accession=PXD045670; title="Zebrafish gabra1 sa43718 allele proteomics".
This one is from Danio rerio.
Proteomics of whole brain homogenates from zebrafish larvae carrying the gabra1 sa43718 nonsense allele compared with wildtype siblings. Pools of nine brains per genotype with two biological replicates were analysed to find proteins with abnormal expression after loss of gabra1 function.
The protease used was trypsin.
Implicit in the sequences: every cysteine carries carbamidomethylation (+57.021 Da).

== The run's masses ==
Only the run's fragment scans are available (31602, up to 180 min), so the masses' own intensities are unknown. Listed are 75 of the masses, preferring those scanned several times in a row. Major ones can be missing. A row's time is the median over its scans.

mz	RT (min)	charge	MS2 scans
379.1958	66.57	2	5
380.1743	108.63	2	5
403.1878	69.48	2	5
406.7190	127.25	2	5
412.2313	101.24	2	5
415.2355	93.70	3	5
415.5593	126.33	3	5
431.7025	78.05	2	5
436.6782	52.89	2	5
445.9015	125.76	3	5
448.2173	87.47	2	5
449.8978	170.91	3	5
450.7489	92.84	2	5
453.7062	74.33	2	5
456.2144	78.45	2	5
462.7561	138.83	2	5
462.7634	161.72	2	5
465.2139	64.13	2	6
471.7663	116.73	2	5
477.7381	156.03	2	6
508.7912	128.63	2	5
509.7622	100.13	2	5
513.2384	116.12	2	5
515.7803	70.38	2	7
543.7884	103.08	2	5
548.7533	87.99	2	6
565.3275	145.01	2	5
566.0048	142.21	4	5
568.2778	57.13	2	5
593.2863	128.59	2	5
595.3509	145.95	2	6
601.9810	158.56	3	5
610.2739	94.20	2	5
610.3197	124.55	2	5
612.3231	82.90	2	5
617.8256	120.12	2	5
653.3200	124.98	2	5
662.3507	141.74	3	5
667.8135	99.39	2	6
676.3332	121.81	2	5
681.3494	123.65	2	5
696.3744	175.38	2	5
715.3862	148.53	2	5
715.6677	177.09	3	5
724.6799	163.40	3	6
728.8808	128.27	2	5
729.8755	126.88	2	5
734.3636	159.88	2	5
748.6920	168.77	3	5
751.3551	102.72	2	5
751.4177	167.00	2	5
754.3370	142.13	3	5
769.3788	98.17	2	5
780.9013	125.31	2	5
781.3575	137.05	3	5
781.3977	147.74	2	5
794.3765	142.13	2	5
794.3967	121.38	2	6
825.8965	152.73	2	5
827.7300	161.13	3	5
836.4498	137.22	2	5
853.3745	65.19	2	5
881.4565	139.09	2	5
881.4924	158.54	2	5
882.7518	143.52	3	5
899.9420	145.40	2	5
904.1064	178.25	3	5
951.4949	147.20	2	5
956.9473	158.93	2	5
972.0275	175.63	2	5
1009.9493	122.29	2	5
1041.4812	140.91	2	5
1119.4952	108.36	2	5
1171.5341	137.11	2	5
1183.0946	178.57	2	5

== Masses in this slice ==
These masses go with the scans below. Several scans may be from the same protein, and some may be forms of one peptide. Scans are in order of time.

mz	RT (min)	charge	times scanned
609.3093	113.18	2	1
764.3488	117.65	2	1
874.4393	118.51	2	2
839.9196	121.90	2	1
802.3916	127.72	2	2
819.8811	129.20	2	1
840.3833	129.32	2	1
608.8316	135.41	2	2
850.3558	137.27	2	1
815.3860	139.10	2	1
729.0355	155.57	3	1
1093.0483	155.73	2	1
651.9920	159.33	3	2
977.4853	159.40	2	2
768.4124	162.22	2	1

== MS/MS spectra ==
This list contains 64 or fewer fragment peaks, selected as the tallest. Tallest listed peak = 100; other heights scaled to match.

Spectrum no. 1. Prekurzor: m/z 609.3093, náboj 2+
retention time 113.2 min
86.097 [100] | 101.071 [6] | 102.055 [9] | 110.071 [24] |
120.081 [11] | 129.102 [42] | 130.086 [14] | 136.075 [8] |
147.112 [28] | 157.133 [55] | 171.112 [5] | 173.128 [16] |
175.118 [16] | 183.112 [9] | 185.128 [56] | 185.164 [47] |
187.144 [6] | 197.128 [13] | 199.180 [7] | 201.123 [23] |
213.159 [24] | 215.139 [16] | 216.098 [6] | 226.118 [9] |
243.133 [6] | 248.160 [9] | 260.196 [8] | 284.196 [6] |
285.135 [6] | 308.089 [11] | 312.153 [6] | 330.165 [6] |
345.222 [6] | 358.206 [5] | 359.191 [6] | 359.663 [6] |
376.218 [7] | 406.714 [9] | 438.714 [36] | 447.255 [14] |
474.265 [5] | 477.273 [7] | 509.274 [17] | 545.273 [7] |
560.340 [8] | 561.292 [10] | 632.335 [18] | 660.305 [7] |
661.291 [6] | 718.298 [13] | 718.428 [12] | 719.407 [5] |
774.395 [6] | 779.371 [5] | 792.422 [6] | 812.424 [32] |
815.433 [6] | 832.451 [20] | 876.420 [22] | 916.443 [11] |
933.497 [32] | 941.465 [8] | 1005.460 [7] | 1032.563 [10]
Labelled peaks:
175.118  y1+ +R
345.222  y3+ +GL
474.265  y4+ +E
561.292  y5+ +S
632.335  y6+ +A
779.371  y7+ +M(+15.99)
876.420  y8+ +P
438.714  y8++
1005.460  y9+ +E
213.159  b2+ +VI
812.424  y8-CH4SO+
406.714  y8-CH4SO++
941.465  y9-CH4SO+
185.164  a2+
86.097  imm. L/I
102.055  imm. E
Likeliest peptide: VIEPM(+15.99)ASEGLR
Estimated confidence: 0.90
Source protein: Plasma membrane calcium-transporting ATPase 1 isoform X1 (atp2b1a, A0AC58J5Q6)
Further peaks fit a co-eluting peptide: ALVTNGTLAQTK (2+, m/z 608.85): y1+ 147.112, b2+ 185.128, y2+ 248.160, b3+ 284.196, y3+ 376.218, y4+ 447.255, y5+ 560.340, y8+ 832.451, y9+ 933.497, y10+ 1032.563

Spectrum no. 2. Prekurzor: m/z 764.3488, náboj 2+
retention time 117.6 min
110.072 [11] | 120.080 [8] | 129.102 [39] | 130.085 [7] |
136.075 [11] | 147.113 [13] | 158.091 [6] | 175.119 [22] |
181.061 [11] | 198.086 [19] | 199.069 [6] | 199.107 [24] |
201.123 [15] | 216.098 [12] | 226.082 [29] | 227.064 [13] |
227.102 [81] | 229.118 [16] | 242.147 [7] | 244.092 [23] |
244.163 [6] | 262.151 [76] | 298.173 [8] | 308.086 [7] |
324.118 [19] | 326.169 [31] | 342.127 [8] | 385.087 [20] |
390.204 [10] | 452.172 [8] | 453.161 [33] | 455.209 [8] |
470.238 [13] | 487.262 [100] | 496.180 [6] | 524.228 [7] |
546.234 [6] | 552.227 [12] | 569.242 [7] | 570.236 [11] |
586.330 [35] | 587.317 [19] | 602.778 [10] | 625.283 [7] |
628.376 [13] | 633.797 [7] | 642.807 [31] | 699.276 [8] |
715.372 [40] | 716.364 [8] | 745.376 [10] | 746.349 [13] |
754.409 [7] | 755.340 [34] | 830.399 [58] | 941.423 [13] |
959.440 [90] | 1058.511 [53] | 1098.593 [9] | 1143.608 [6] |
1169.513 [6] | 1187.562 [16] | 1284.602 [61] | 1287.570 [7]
Labelled peaks:
175.119  y1+ +R
390.204  y3+ +NT
487.262  y4+ +P
586.330  y5+ +V
715.372  y6+ +E
830.399  y7+ +D
959.440  y8+ +E
1058.511  y9+ +V
1187.562  y10+ +E
1284.602  y11+ +P
642.807  y11++
244.092  b2+ +QD
158.091  y1-NH3+
470.238  y4-NH3+
941.423  y8-H2O+
633.797  y11-H2O++
226.082  b2-H2O+
227.064  b2-NH3+
324.118  b3-NH3+
453.161  b4-NH3+
552.227  b5-NH3+
216.098  a2+
755.340  precursor-H2O++
199.107  int PE-CO
201.123  int EV-CO
227.102  int PE
229.118  int EV
326.169  int PEV
342.127  int DPE
570.236  int PEVED
Likeliest peptide: QDPEVEDEVPNTR
Estimated confidence: 0.99
Source protein: Small ribosomal subunit protein uS5m (mrps5, Q08C39)

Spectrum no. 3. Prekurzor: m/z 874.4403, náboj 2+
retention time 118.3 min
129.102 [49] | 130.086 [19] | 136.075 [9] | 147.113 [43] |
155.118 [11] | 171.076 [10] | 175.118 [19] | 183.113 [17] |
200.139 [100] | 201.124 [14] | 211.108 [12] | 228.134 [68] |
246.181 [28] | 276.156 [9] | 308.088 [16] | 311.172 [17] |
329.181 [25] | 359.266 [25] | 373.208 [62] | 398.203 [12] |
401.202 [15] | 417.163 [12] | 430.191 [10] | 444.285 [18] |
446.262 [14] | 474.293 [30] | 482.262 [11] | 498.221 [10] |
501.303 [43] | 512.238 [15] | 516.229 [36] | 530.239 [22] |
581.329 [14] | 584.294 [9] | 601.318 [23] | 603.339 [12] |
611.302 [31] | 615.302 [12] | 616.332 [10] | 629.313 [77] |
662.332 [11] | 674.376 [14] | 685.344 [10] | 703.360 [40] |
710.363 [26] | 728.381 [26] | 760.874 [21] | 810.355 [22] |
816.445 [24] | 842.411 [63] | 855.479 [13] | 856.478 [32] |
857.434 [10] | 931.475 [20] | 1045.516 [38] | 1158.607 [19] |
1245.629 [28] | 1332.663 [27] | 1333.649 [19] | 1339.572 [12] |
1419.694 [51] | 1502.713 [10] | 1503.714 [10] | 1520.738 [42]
Labelled peaks:
147.113  y1+ +K
276.156  y2+ +E
373.208  y3+ +P
501.303  y4+ +K
616.332  y5+ +D
816.445  y7+ +IS
931.475  y8+ +D
1158.607  y10+ +LN
1245.629  y11+ +S
1332.663  y12+ +S
1419.694  y13+ +S
1520.738  y14+ +T
760.874  y14++
228.134  b2+ +NL
329.181  b3+ +T
703.360  b7+
1045.516  b10+ +NDI
129.102  y1-H2O+
130.086  y1-NH3+
1503.714  y14-NH3+
211.108  b2-NH3+
311.172  b3-H2O+
398.203  b4-H2O+
200.139  a2+
183.113  int SL-H2O
201.124  int SL
430.191  int SLND
Likeliest peptide: NLTSSSLNDISDKPEK
Estimated confidence: 0.99
Source protein: Solute carrier family 4 member 4a isoform X1 (slc4a4a, A0AC58JKC2)

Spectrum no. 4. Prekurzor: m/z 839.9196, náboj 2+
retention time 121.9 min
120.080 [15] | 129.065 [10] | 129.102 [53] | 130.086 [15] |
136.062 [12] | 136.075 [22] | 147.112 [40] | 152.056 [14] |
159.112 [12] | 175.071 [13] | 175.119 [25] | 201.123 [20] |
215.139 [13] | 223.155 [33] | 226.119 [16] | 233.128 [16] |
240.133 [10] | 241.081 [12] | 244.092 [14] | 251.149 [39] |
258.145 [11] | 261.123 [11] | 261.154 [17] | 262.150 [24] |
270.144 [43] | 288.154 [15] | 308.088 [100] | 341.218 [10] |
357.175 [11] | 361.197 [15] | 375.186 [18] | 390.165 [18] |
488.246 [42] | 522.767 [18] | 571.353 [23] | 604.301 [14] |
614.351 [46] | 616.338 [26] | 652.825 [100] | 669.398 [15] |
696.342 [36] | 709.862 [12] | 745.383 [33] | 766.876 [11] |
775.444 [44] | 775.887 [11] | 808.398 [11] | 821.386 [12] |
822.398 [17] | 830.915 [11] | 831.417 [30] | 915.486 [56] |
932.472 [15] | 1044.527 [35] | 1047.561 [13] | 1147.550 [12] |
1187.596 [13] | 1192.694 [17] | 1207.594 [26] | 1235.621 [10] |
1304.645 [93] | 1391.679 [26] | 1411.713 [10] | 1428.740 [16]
Labelled peaks:
175.119  y1+ +R
262.150  y2+ +S
488.246  y4+ +PE
616.338  y5+ +K
745.383  y6+ +E
915.486  y8+ +GL
1044.527  y9+ +E
522.767  y9++
1207.594  y10+ +Y
604.301  y10++
1304.645  y11+ +P
652.825  y11++
1391.679  y12+ +S
696.342  y12++
175.071  b2+ +SS
288.154  b3+ +L
375.186  b4+ +S
270.144  b3-H2O+
357.175  b4-H2O+
830.915  precursor-H2O++
201.123  int SL
233.128  int PY-CO
240.133  int EK-H2O
258.145  int EK
261.123  int PY
390.165  int PYE
136.075  imm. Y
Likeliest peptide: SSLSPYEGLEKPESR
Estimated confidence: 0.99
Source protein: Plasma membrane calcium-transporting ATPase 1 isoform X1 (atp2b1a, A0AC58J5Q6)

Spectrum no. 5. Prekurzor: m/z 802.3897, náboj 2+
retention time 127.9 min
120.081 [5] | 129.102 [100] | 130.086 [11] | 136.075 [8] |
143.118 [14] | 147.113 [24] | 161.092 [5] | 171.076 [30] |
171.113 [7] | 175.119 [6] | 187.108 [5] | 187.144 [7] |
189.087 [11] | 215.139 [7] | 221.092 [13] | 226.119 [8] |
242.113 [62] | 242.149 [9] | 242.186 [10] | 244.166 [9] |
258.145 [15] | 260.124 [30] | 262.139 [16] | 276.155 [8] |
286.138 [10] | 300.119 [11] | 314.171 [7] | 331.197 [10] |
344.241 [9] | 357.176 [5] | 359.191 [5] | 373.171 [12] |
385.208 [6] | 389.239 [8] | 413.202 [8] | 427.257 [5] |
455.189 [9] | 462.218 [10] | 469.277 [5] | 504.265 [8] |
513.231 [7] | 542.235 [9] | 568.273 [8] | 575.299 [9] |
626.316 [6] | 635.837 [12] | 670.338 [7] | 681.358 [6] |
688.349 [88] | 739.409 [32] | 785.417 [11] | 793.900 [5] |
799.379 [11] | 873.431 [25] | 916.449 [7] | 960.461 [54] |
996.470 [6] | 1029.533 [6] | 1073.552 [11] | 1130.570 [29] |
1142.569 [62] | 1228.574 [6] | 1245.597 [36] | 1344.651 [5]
Labelled peaks:
147.113  y1+ +K
276.155  y2+ +E
389.239  y3+ +I
504.265  y4+ +D
688.349  y6+ +PS
873.431  y8+ +GQ
960.461  y9+ +S
1073.552  y10+ +L
1130.570  y11+ +G
1245.597  y12+ +D
1344.651  y13+ +V
189.087  b2+ +TS
260.124  b3+ +A
359.191  b4+ +V
129.102  y1-H2O+
130.086  y1-NH3+
258.145  y2-H2O+
670.338  y6-H2O+
799.379  y7-NH3+
1228.574  y12-NH3+
171.076  b2-H2O+
242.113  b3-H2O+
513.231  b6-H2O+
626.316  b7-H2O+
996.470  b11-NH3+
161.092  a2+
331.197  a4+
143.118  int AV-CO
171.113  int AV
226.119  int QP
286.138  int AVD
300.119  int PSD
373.171  int SAVD
385.208  int VDGL
413.202  int PSDI
Likeliest peptide: TSAVDGLSGQPSDIEK
Estimated confidence: 0.90
Source protein: Plasma membrane calcium-transporting ATPase 1 isoform X1 (atp2b1a, A0AC58J5Q6)

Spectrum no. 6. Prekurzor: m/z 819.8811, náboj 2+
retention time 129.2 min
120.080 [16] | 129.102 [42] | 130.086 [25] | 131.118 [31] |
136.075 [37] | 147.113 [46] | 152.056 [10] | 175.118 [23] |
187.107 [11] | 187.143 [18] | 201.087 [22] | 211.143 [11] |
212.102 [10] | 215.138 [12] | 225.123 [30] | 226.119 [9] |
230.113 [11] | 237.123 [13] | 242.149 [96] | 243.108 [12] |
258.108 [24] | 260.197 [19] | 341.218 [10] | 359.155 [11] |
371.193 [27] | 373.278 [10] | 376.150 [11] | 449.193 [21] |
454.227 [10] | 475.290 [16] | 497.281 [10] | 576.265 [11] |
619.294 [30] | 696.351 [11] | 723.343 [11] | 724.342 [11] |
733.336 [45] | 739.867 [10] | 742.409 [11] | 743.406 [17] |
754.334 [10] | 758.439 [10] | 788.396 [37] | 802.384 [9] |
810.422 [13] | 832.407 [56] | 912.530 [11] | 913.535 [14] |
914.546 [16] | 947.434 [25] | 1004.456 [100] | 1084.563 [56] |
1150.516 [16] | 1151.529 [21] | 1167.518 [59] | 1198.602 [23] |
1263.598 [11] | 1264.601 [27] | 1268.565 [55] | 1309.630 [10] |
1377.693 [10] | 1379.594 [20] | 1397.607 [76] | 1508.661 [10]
Labelled peaks:
175.118  y1+ +R
449.193  y3+ +CN
619.294  y5+ +GL
733.336  y6+ +N
832.407  y7+ +V
947.434  y8+ +D
1004.456  y9+ +G
1167.518  y10+ +Y
1268.565  y11+ +T
1397.607  y12+ +E
242.149  b2+ +IQ
371.193  b3+ +E
1379.594  y12-H2O+
754.334  y13-H2O++
225.123  b2-NH3+
454.227  b4-H2O+
230.113  int QE-CO
258.108  int QE
359.155  int QET
136.075  imm. Y
Likeliest peptide: IQETYGDVNGLCNR
Estimated confidence: 0.99
Source protein: Plasma membrane calcium-transporting ATPase 1 isoform X1 (atp2b1a, A0AC58J5Q6)

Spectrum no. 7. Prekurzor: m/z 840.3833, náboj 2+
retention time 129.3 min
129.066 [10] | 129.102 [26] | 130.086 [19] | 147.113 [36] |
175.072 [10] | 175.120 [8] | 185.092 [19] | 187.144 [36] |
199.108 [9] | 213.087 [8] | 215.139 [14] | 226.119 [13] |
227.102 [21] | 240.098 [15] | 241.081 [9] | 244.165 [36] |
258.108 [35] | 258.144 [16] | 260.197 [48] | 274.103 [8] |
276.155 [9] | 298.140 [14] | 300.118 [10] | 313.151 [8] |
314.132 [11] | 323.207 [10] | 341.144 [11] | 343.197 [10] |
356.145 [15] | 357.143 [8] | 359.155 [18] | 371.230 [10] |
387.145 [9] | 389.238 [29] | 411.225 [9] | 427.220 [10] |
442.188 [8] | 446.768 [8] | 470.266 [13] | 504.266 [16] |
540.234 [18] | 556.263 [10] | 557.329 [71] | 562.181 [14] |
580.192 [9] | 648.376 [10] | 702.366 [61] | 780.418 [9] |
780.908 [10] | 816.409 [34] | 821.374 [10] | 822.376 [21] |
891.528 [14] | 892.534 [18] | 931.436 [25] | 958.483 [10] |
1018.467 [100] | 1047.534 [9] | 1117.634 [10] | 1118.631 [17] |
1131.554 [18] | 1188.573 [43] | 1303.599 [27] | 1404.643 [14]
Labelled peaks:
147.113  y1+ +K
276.155  y2+ +E
389.238  y3+ +L
504.266  y4+ +D
702.366  y6+ +PT
816.409  y7+ +N
931.436  y8+ +D
1018.467  y9+ +S
1131.554  y10+ +L
1188.573  y11+ +G
1303.599  y12+ +D
1404.643  y13+ +T
175.072  b2+ +SS
129.102  y1-H2O+
130.086  y1-NH3+
258.144  y2-H2O+
371.230  y3-H2O+
258.108  b3-H2O+
359.155  b4-H2O+
199.108  int PT
274.103  int TDG
313.151  int NPT
314.132  int PTD
427.220  int PTDL
556.263  int PTDLE
Likeliest peptide: SSTTDGLSDNPTDLEK
Estimated confidence: 0.99
Source protein: a variant or close relative of Plasma membrane calcium-transporting ATPase 1 isoform X1 (atp2b1a, A0AC58J5Q6)

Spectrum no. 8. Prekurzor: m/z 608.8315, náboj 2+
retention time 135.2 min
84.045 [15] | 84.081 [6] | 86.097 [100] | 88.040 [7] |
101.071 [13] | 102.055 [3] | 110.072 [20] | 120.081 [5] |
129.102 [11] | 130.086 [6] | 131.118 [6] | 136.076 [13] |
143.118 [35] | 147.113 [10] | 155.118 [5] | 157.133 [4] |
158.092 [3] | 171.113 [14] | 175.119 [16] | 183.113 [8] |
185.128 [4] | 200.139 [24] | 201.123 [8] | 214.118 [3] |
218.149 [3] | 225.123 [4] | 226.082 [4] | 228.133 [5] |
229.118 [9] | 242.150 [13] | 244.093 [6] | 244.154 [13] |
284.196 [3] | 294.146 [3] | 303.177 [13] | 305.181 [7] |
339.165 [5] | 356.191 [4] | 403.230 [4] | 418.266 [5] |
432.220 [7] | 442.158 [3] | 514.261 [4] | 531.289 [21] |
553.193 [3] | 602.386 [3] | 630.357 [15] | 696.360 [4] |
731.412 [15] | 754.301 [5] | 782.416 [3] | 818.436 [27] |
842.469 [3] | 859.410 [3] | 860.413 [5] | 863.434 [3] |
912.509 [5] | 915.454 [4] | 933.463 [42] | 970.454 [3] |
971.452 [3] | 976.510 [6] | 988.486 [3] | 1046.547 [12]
Labelled peaks:
175.119  y1+ +R
303.177  y2+ +Q
432.220  y3+ +E
531.289  y4+ +V
630.357  y5+ +V
818.436  y7+ +ST
933.463  y8+ +D
1046.547  y9+ +I
171.113  b2+ +GI
284.196  b3+ +I
158.092  y1-NH3+
514.261  y4-NH3+
915.454  y8-H2O+
143.118  a2+
183.113  int TV-H2O
201.123  int TV
229.118  int ID
84.045  imm. E-H2O
86.097  imm. L/I
88.040  imm. D
101.071  imm. Q
102.055  imm. E
Likeliest peptide: GIIDSTVVEQR
Estimated confidence: 0.99
Source protein: Plasma membrane calcium-transporting ATPase 1 isoform X1 (atp2b1a, A0AC58J5Q6)

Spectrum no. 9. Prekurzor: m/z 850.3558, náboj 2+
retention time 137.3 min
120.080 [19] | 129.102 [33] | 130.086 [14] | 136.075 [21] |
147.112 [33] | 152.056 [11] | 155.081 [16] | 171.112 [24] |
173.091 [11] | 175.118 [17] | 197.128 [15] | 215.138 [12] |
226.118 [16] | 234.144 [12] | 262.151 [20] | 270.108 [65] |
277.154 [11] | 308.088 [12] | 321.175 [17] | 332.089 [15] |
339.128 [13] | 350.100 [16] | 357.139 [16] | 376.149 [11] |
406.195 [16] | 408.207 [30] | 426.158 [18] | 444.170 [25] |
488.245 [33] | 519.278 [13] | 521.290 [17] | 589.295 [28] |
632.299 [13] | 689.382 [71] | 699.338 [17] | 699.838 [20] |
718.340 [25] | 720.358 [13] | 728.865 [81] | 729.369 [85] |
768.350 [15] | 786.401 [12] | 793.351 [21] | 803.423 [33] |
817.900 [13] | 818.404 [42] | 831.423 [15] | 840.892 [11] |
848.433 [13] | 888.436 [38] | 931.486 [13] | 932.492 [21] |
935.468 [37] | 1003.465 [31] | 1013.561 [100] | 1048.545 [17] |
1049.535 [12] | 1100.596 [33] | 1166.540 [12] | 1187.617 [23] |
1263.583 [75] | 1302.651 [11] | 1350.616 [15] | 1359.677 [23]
Labelled peaks:
175.118  y1+ +R
262.151  y2+ +S
488.245  y4+ +PE
589.295  y5+ +T
718.340  y6+ +E
831.423  y7+ +L
888.436  y8+ +G
1003.465  y9+ +D
1166.540  y10+ +Y
1263.583  y11+ +P
632.299  y11++
1350.616  y12+ +S
350.100  b3+ +DSM(+15.99)
332.089  b3-H2O+
376.149  int PYD
136.075  imm. Y
Likeliest peptide: DSM(+15.99)SPYDGLETPESR
Estimated confidence: 0.99
Source protein: a variant or close relative of Plasma membrane calcium-transporting ATPase 1 isoform X1 (atp2b1a, A0AC58J5Q6)
Further peaks fit a co-eluting peptide: LGAPGDSSPINPALSSSK (2+, m/z 849.44): y1+ 147.112, b2+ 171.112, y2+ 234.144, y3+ 321.175, y4+ 408.207, y5+ 521.290, y7+ 689.382, y8+ 803.423, y10+ 1013.561, y11+ 1100.596, y13+ 1302.651, y14+ 1359.677

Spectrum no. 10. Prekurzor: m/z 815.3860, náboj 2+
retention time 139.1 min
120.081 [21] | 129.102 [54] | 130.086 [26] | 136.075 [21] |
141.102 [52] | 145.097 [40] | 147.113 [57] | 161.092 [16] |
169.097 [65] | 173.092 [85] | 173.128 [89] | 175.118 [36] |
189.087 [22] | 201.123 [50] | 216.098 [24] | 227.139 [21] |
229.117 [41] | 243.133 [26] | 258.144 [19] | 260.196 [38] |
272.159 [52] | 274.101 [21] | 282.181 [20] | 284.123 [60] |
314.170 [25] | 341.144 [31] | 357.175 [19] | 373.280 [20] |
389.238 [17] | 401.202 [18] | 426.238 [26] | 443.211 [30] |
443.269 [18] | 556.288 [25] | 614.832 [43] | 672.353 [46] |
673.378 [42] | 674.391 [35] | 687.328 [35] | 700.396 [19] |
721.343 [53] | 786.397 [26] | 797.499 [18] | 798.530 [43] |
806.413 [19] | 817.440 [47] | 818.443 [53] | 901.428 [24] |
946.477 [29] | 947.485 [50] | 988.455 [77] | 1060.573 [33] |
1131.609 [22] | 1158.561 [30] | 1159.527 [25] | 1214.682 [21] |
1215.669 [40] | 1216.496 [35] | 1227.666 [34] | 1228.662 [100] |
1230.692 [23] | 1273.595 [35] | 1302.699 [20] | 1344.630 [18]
Labelled peaks:
147.113  y1+ +K
389.238  y3+ +LE
672.353  y6+ +PAD
786.397  y7+ +N
901.428  y8+ +D
988.455  y9+ +S
1158.561  y11+ +GL
1273.595  y12+ +D
1344.630  y13+ +A
721.343  y14++ +P
189.087  b2+ +TS
357.175  b4+ +PA
129.102  y1-H2O+
130.086  y1-NH3+
161.092  a2+
258.144  a3+
284.123  int PAD
341.144  int PADG
Likeliest peptide: TSPADGLSDNPADLEK
Estimated confidence: 0.99
Source protein: a variant or close relative of Plasma membrane calcium-transporting ATPase 1 isoform X1 (atp2b1a, A0AC58J5Q6)
Further peaks fit a co-eluting peptide: TAVEPALEGSPTAGSLK (2+, m/z 814.43): b2+ 173.092, y2+ 260.196, b3+ 272.159, b4+ 401.202, y9+ 817.440, y10+ 946.477

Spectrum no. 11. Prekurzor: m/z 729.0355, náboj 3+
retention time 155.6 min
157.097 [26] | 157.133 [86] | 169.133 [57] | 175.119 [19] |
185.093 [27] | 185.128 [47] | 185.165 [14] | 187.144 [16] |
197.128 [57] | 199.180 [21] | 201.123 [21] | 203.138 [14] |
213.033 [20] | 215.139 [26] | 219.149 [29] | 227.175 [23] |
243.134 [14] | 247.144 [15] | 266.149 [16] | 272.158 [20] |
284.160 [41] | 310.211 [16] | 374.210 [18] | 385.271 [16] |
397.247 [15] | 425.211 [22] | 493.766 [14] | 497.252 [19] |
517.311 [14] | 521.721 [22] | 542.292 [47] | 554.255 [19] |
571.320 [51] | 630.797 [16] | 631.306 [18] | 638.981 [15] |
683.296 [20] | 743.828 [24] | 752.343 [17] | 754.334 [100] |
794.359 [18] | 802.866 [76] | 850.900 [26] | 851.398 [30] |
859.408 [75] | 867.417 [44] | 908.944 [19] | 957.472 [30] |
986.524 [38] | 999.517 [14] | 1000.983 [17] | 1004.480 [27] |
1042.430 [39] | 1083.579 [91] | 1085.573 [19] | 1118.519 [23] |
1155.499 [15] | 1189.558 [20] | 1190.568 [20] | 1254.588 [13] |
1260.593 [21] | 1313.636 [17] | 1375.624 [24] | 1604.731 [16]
Labelled peaks:
175.119  y1+ +R
425.211  y3+ +YS
554.255  y4+ +E
683.296  y5+ +E
754.334  y6+ +A
867.417  y7+ +I
1004.480  y8+ +H
1118.519  y9+ +N
1189.558  y10+ +A
1260.593  y11+ +A
630.797  y11++
1375.624  y12+ +D
752.343  y13++ +Q
1604.731  y14+ +T
802.866  y14++
859.408  y15++ +L
908.944  y16++ +V
957.472  y17++ +P
1000.983  y18++ +S
185.128  b2+ +AI
272.158  b3+ +S
743.828  y13-NH3++
794.359  y14-NH3++
850.900  y15-NH3++
157.133  a2+
157.097  int SP-CO
169.133  int PV-CO
185.093  int SP
187.144  int LT-CO
197.128  int PV
201.123  int IS
215.139  int LT
266.149  int SPV-H2O
284.160  int SPV
310.211  int PVL
851.398  y15-NH3++ isotope
1190.568  y10+ isotope
Likeliest peptide: AISPVLTQDAANHIAEEYSR
Estimated confidence: 0.99
Source protein: DNA replication licensing factor MCM3 (mcm3, Q5RIC5)

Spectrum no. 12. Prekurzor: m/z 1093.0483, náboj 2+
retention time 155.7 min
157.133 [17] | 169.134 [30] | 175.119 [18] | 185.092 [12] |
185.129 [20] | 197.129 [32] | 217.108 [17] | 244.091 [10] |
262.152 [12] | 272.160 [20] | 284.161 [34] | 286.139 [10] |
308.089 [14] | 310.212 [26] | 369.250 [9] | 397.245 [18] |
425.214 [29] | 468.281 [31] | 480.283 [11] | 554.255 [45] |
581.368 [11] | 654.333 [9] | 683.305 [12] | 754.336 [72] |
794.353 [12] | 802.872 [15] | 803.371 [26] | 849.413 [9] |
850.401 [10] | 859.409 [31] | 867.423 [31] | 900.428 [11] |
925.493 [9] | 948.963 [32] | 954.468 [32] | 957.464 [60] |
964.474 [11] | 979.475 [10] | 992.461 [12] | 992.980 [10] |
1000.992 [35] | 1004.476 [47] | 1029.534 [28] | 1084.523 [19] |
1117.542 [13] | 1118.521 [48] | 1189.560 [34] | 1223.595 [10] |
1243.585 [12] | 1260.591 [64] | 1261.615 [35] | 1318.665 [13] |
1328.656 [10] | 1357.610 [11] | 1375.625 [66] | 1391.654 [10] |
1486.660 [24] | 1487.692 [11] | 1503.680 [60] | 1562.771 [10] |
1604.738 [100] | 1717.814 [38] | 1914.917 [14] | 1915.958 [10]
Same neutral mass as scan 11, in a different charge state and at about the same time. The peaks in common include scan 11's y10+, y11+, y12+, y14+, y14++, y15++, y17++ and y18++.
Labelled peaks:
175.119  y1+ +R
262.152  y2+ +S
425.214  y3+ +Y
554.255  y4+ +E
683.305  y5+ +E
754.336  y6+ +A
867.423  y7+ +I
1004.476  y8+ +H
1118.521  y9+ +N
1189.560  y10+ +A
1260.591  y11+ +A
1375.625  y12+ +D
1503.680  y13+ +Q
1604.738  y14+ +T
802.872  y14++
1717.814  y15+ +L
859.409  y15++
957.464  y17++ +PV
1000.992  y18++ +S
185.129  b2+ +AI
272.160  b3+ +S
468.281  b5+ +PV
581.368  b6+ +L
925.493  b9+ +TQD
1318.665  b13+
849.413  y7-H2O+
850.401  y7-NH3+
1243.585  y11-NH3+
1357.610  y12-H2O+
1486.660  y13-NH3+
794.353  y14-NH3++
900.428  y16-NH3++
948.963  y17-NH3++
992.461  y18-NH3++
157.133  a2+
1084.523  precursor-NH3++
169.134  int PV-CO
185.092  int SP
197.129  int PV
244.091  int QD
284.161  int SPV
310.212  int PVL
397.245  int ISPV
803.371  y14++ isotope
Likeliest peptide: AISPVLTQDAANHIAEEYSR
Estimated confidence: 0.99
Source protein: DNA replication licensing factor MCM3 (mcm3, Q5RIC5)

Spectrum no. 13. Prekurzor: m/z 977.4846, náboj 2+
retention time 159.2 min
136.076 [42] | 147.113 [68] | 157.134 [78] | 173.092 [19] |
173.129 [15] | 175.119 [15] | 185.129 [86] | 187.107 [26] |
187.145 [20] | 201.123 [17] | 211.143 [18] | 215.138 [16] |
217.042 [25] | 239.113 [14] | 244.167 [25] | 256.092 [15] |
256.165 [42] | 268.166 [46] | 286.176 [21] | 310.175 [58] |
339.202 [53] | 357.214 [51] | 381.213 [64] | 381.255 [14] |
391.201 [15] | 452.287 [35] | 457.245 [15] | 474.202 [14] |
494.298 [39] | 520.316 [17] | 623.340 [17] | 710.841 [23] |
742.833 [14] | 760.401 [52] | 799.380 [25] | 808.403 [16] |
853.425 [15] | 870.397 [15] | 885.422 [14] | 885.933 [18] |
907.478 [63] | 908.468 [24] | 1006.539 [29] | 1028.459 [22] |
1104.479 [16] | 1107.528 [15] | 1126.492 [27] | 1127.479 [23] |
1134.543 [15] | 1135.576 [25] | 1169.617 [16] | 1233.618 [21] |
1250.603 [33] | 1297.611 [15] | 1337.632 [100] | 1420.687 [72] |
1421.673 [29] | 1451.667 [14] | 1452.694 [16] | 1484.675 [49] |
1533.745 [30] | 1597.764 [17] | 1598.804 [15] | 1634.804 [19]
Labelled peaks:
147.113  y1+ +K
310.175  y2+ +Y
381.213  y3+ +A
494.298  y4+ +I
623.340  y5+ +E
760.401  y6+ +H
907.478  y7+ +F
1006.539  y8+ +V
1135.576  y9+ +E
1250.603  y10+ +D
1337.632  y11+ +S
1484.675  y12+ +M(+15.99)
742.833  y12++
1597.764  y13+ +L
799.380  y13++
885.422  y15++ +AT
185.129  b2+ +AI
256.165  b3+ +A
357.214  b4+ +T
710.841  y12-CH4SO++
1634.804  y14-CH4SO+
853.425  y15-CH4SO++
339.202  b4-H2O+
452.287  b5-H2O+
157.134  a2+
173.092  int AT
187.145  int TL-CO
215.138  int TL
268.166  int IAT-H2O
286.176  int IAT
136.076  imm. Y
Likeliest peptide: AIATLM(+15.99)SDEVFHEIAYK
Estimated confidence: 0.99
Source protein: Solute carrier family 4 member 4a isoform X1 (slc4a4a, A0AC58JKC2)

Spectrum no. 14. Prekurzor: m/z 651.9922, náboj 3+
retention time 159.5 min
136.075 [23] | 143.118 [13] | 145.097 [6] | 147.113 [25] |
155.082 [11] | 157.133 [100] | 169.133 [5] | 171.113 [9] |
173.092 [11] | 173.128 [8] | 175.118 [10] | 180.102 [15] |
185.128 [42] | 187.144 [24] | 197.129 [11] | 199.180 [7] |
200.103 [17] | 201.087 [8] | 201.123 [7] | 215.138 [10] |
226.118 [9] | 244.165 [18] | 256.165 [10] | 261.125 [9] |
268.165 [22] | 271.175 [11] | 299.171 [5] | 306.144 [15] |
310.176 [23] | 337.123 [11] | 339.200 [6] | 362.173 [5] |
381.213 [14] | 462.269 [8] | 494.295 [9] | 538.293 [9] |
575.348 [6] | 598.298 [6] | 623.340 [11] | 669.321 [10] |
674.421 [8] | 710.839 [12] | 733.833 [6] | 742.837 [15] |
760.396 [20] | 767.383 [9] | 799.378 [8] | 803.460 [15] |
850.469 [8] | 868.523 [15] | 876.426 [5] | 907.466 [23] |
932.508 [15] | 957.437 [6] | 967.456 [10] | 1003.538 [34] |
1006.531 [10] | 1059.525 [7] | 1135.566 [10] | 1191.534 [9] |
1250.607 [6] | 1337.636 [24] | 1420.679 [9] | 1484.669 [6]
Same neutral mass as scan 13, at another charge and at about the same time. Recurring here: that scan's y7+, y8+, y9+, y10+, y11+, y12+, y12++ and y13++.
Labelled peaks:
147.113  y1+ +K
310.176  y2+ +Y
381.213  y3+ +A
494.295  y4+ +I
623.340  y5+ +E
760.396  y6+ +H
907.466  y7+ +F
1006.531  y8+ +V
1135.566  y9+ +E
1250.607  y10+ +D
1337.636  y11+ +S
669.321  y11++
1484.669  y12+ +M(+15.99)
742.837  y12++
799.378  y13++ +L
185.128  b2+ +AI
256.165  b3+ +A
1420.679  y12-CH4SO+
710.839  y12-CH4SO++
733.833  y12-H2O++
767.383  y13-CH4SO++
339.200  b4-H2O+
157.133  a2+
145.097  int AT-CO
155.082  int AT-H2O
173.092  int AT
187.144  int TL-CO
197.129  int TL-H2O
215.138  int TL
261.125  int LM(+15.99)
362.173  int TLM(+15.99)
136.075  imm. Y
Likeliest peptide: AIATLM(+15.99)SDEVFHEIAYK
Estimated confidence: 0.99
Source protein: Solute carrier family 4 member 4a isoform X1 (slc4a4a, A0AC58JKC2)

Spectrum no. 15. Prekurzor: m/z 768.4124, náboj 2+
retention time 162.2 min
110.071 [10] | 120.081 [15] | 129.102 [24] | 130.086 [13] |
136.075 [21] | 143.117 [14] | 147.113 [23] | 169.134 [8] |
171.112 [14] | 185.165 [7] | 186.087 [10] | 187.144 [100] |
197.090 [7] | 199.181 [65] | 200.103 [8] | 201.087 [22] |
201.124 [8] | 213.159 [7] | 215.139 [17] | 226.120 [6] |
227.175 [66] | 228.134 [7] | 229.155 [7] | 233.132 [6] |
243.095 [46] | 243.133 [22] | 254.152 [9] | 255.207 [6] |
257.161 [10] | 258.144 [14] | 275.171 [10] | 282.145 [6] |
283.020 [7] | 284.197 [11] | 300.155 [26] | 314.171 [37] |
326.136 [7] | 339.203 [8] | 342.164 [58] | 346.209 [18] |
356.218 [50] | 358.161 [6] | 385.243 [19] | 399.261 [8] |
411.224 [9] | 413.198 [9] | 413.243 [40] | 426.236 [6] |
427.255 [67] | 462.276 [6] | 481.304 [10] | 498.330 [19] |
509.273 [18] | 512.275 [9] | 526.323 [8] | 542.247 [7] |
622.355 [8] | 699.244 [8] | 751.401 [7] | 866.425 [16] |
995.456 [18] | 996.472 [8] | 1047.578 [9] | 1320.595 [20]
Labelled peaks:
147.113  y1+ +K
275.171  y2+ +Q
346.209  y3+ +A
227.175  b2+ +IL
284.197  b3+ +G
509.273  b9++
129.102  y1-H2O+
130.086  y1-NH3+
257.161  y2-H2O+
258.144  y2-NH3+
199.181  a2+
120.081  imm. F
Likeliest peptide: ILGRFVNCGTAAQK isolated at M+1
Estimated confidence: 0.75

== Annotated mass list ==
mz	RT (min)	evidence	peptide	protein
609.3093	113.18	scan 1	VIEPM(+15.99)ASEGLR	atp2b1a
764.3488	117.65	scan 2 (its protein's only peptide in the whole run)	QDPEVEDEVPNTR	mrps5 (rests on one peptide)
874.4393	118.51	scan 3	NLTSSSLNDISDKPEK	slc4a4a
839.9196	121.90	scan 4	SSLSPYEGLEKPESR	atp2b1a
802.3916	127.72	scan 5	TSAVDGLSGQPSDIEK	atp2b1a
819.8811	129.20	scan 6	IQETYGDVNGLCNR	atp2b1a
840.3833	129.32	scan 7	SSTTDGLSDNPTDLEK	a variant or close relative of atp2b1a
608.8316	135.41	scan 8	GIIDSTVVEQR	atp2b1a
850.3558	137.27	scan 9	DSM(+15.99)SPYDGLETPESR	a variant or close relative of atp2b1a
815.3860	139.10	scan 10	TSPADGLSDNPADLEK	a variant or close relative of atp2b1a
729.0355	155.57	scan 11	AISPVLTQDAANHIAEEYSR	mcm3
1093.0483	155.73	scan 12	AISPVLTQDAANHIAEEYSR	mcm3
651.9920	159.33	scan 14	AIATLM(+15.99)SDEVFHEIAYK	slc4a4a
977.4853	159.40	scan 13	AIATLM(+15.99)SDEVFHEIAYK	slc4a4a
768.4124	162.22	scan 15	ILGRFVNCGTAAQK isolated at M+1 (uncertain)	-

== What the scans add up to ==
- Scans 1, 4, 5, 6, 7, 8, 9 and 10: 8 peptides of Plasma membrane calcium-transporting ATPase 1 isoform X1 (atp2b1a, A0AC58J5Q6) or of its close relatives.
- Scans 3, 13 and 14: 2 peptides of Solute carrier family 4 member 4a isoform X1 (slc4a4a, A0AC58JKC2). These scans cover residues 323-338 and 414-430 of its 1165 residues.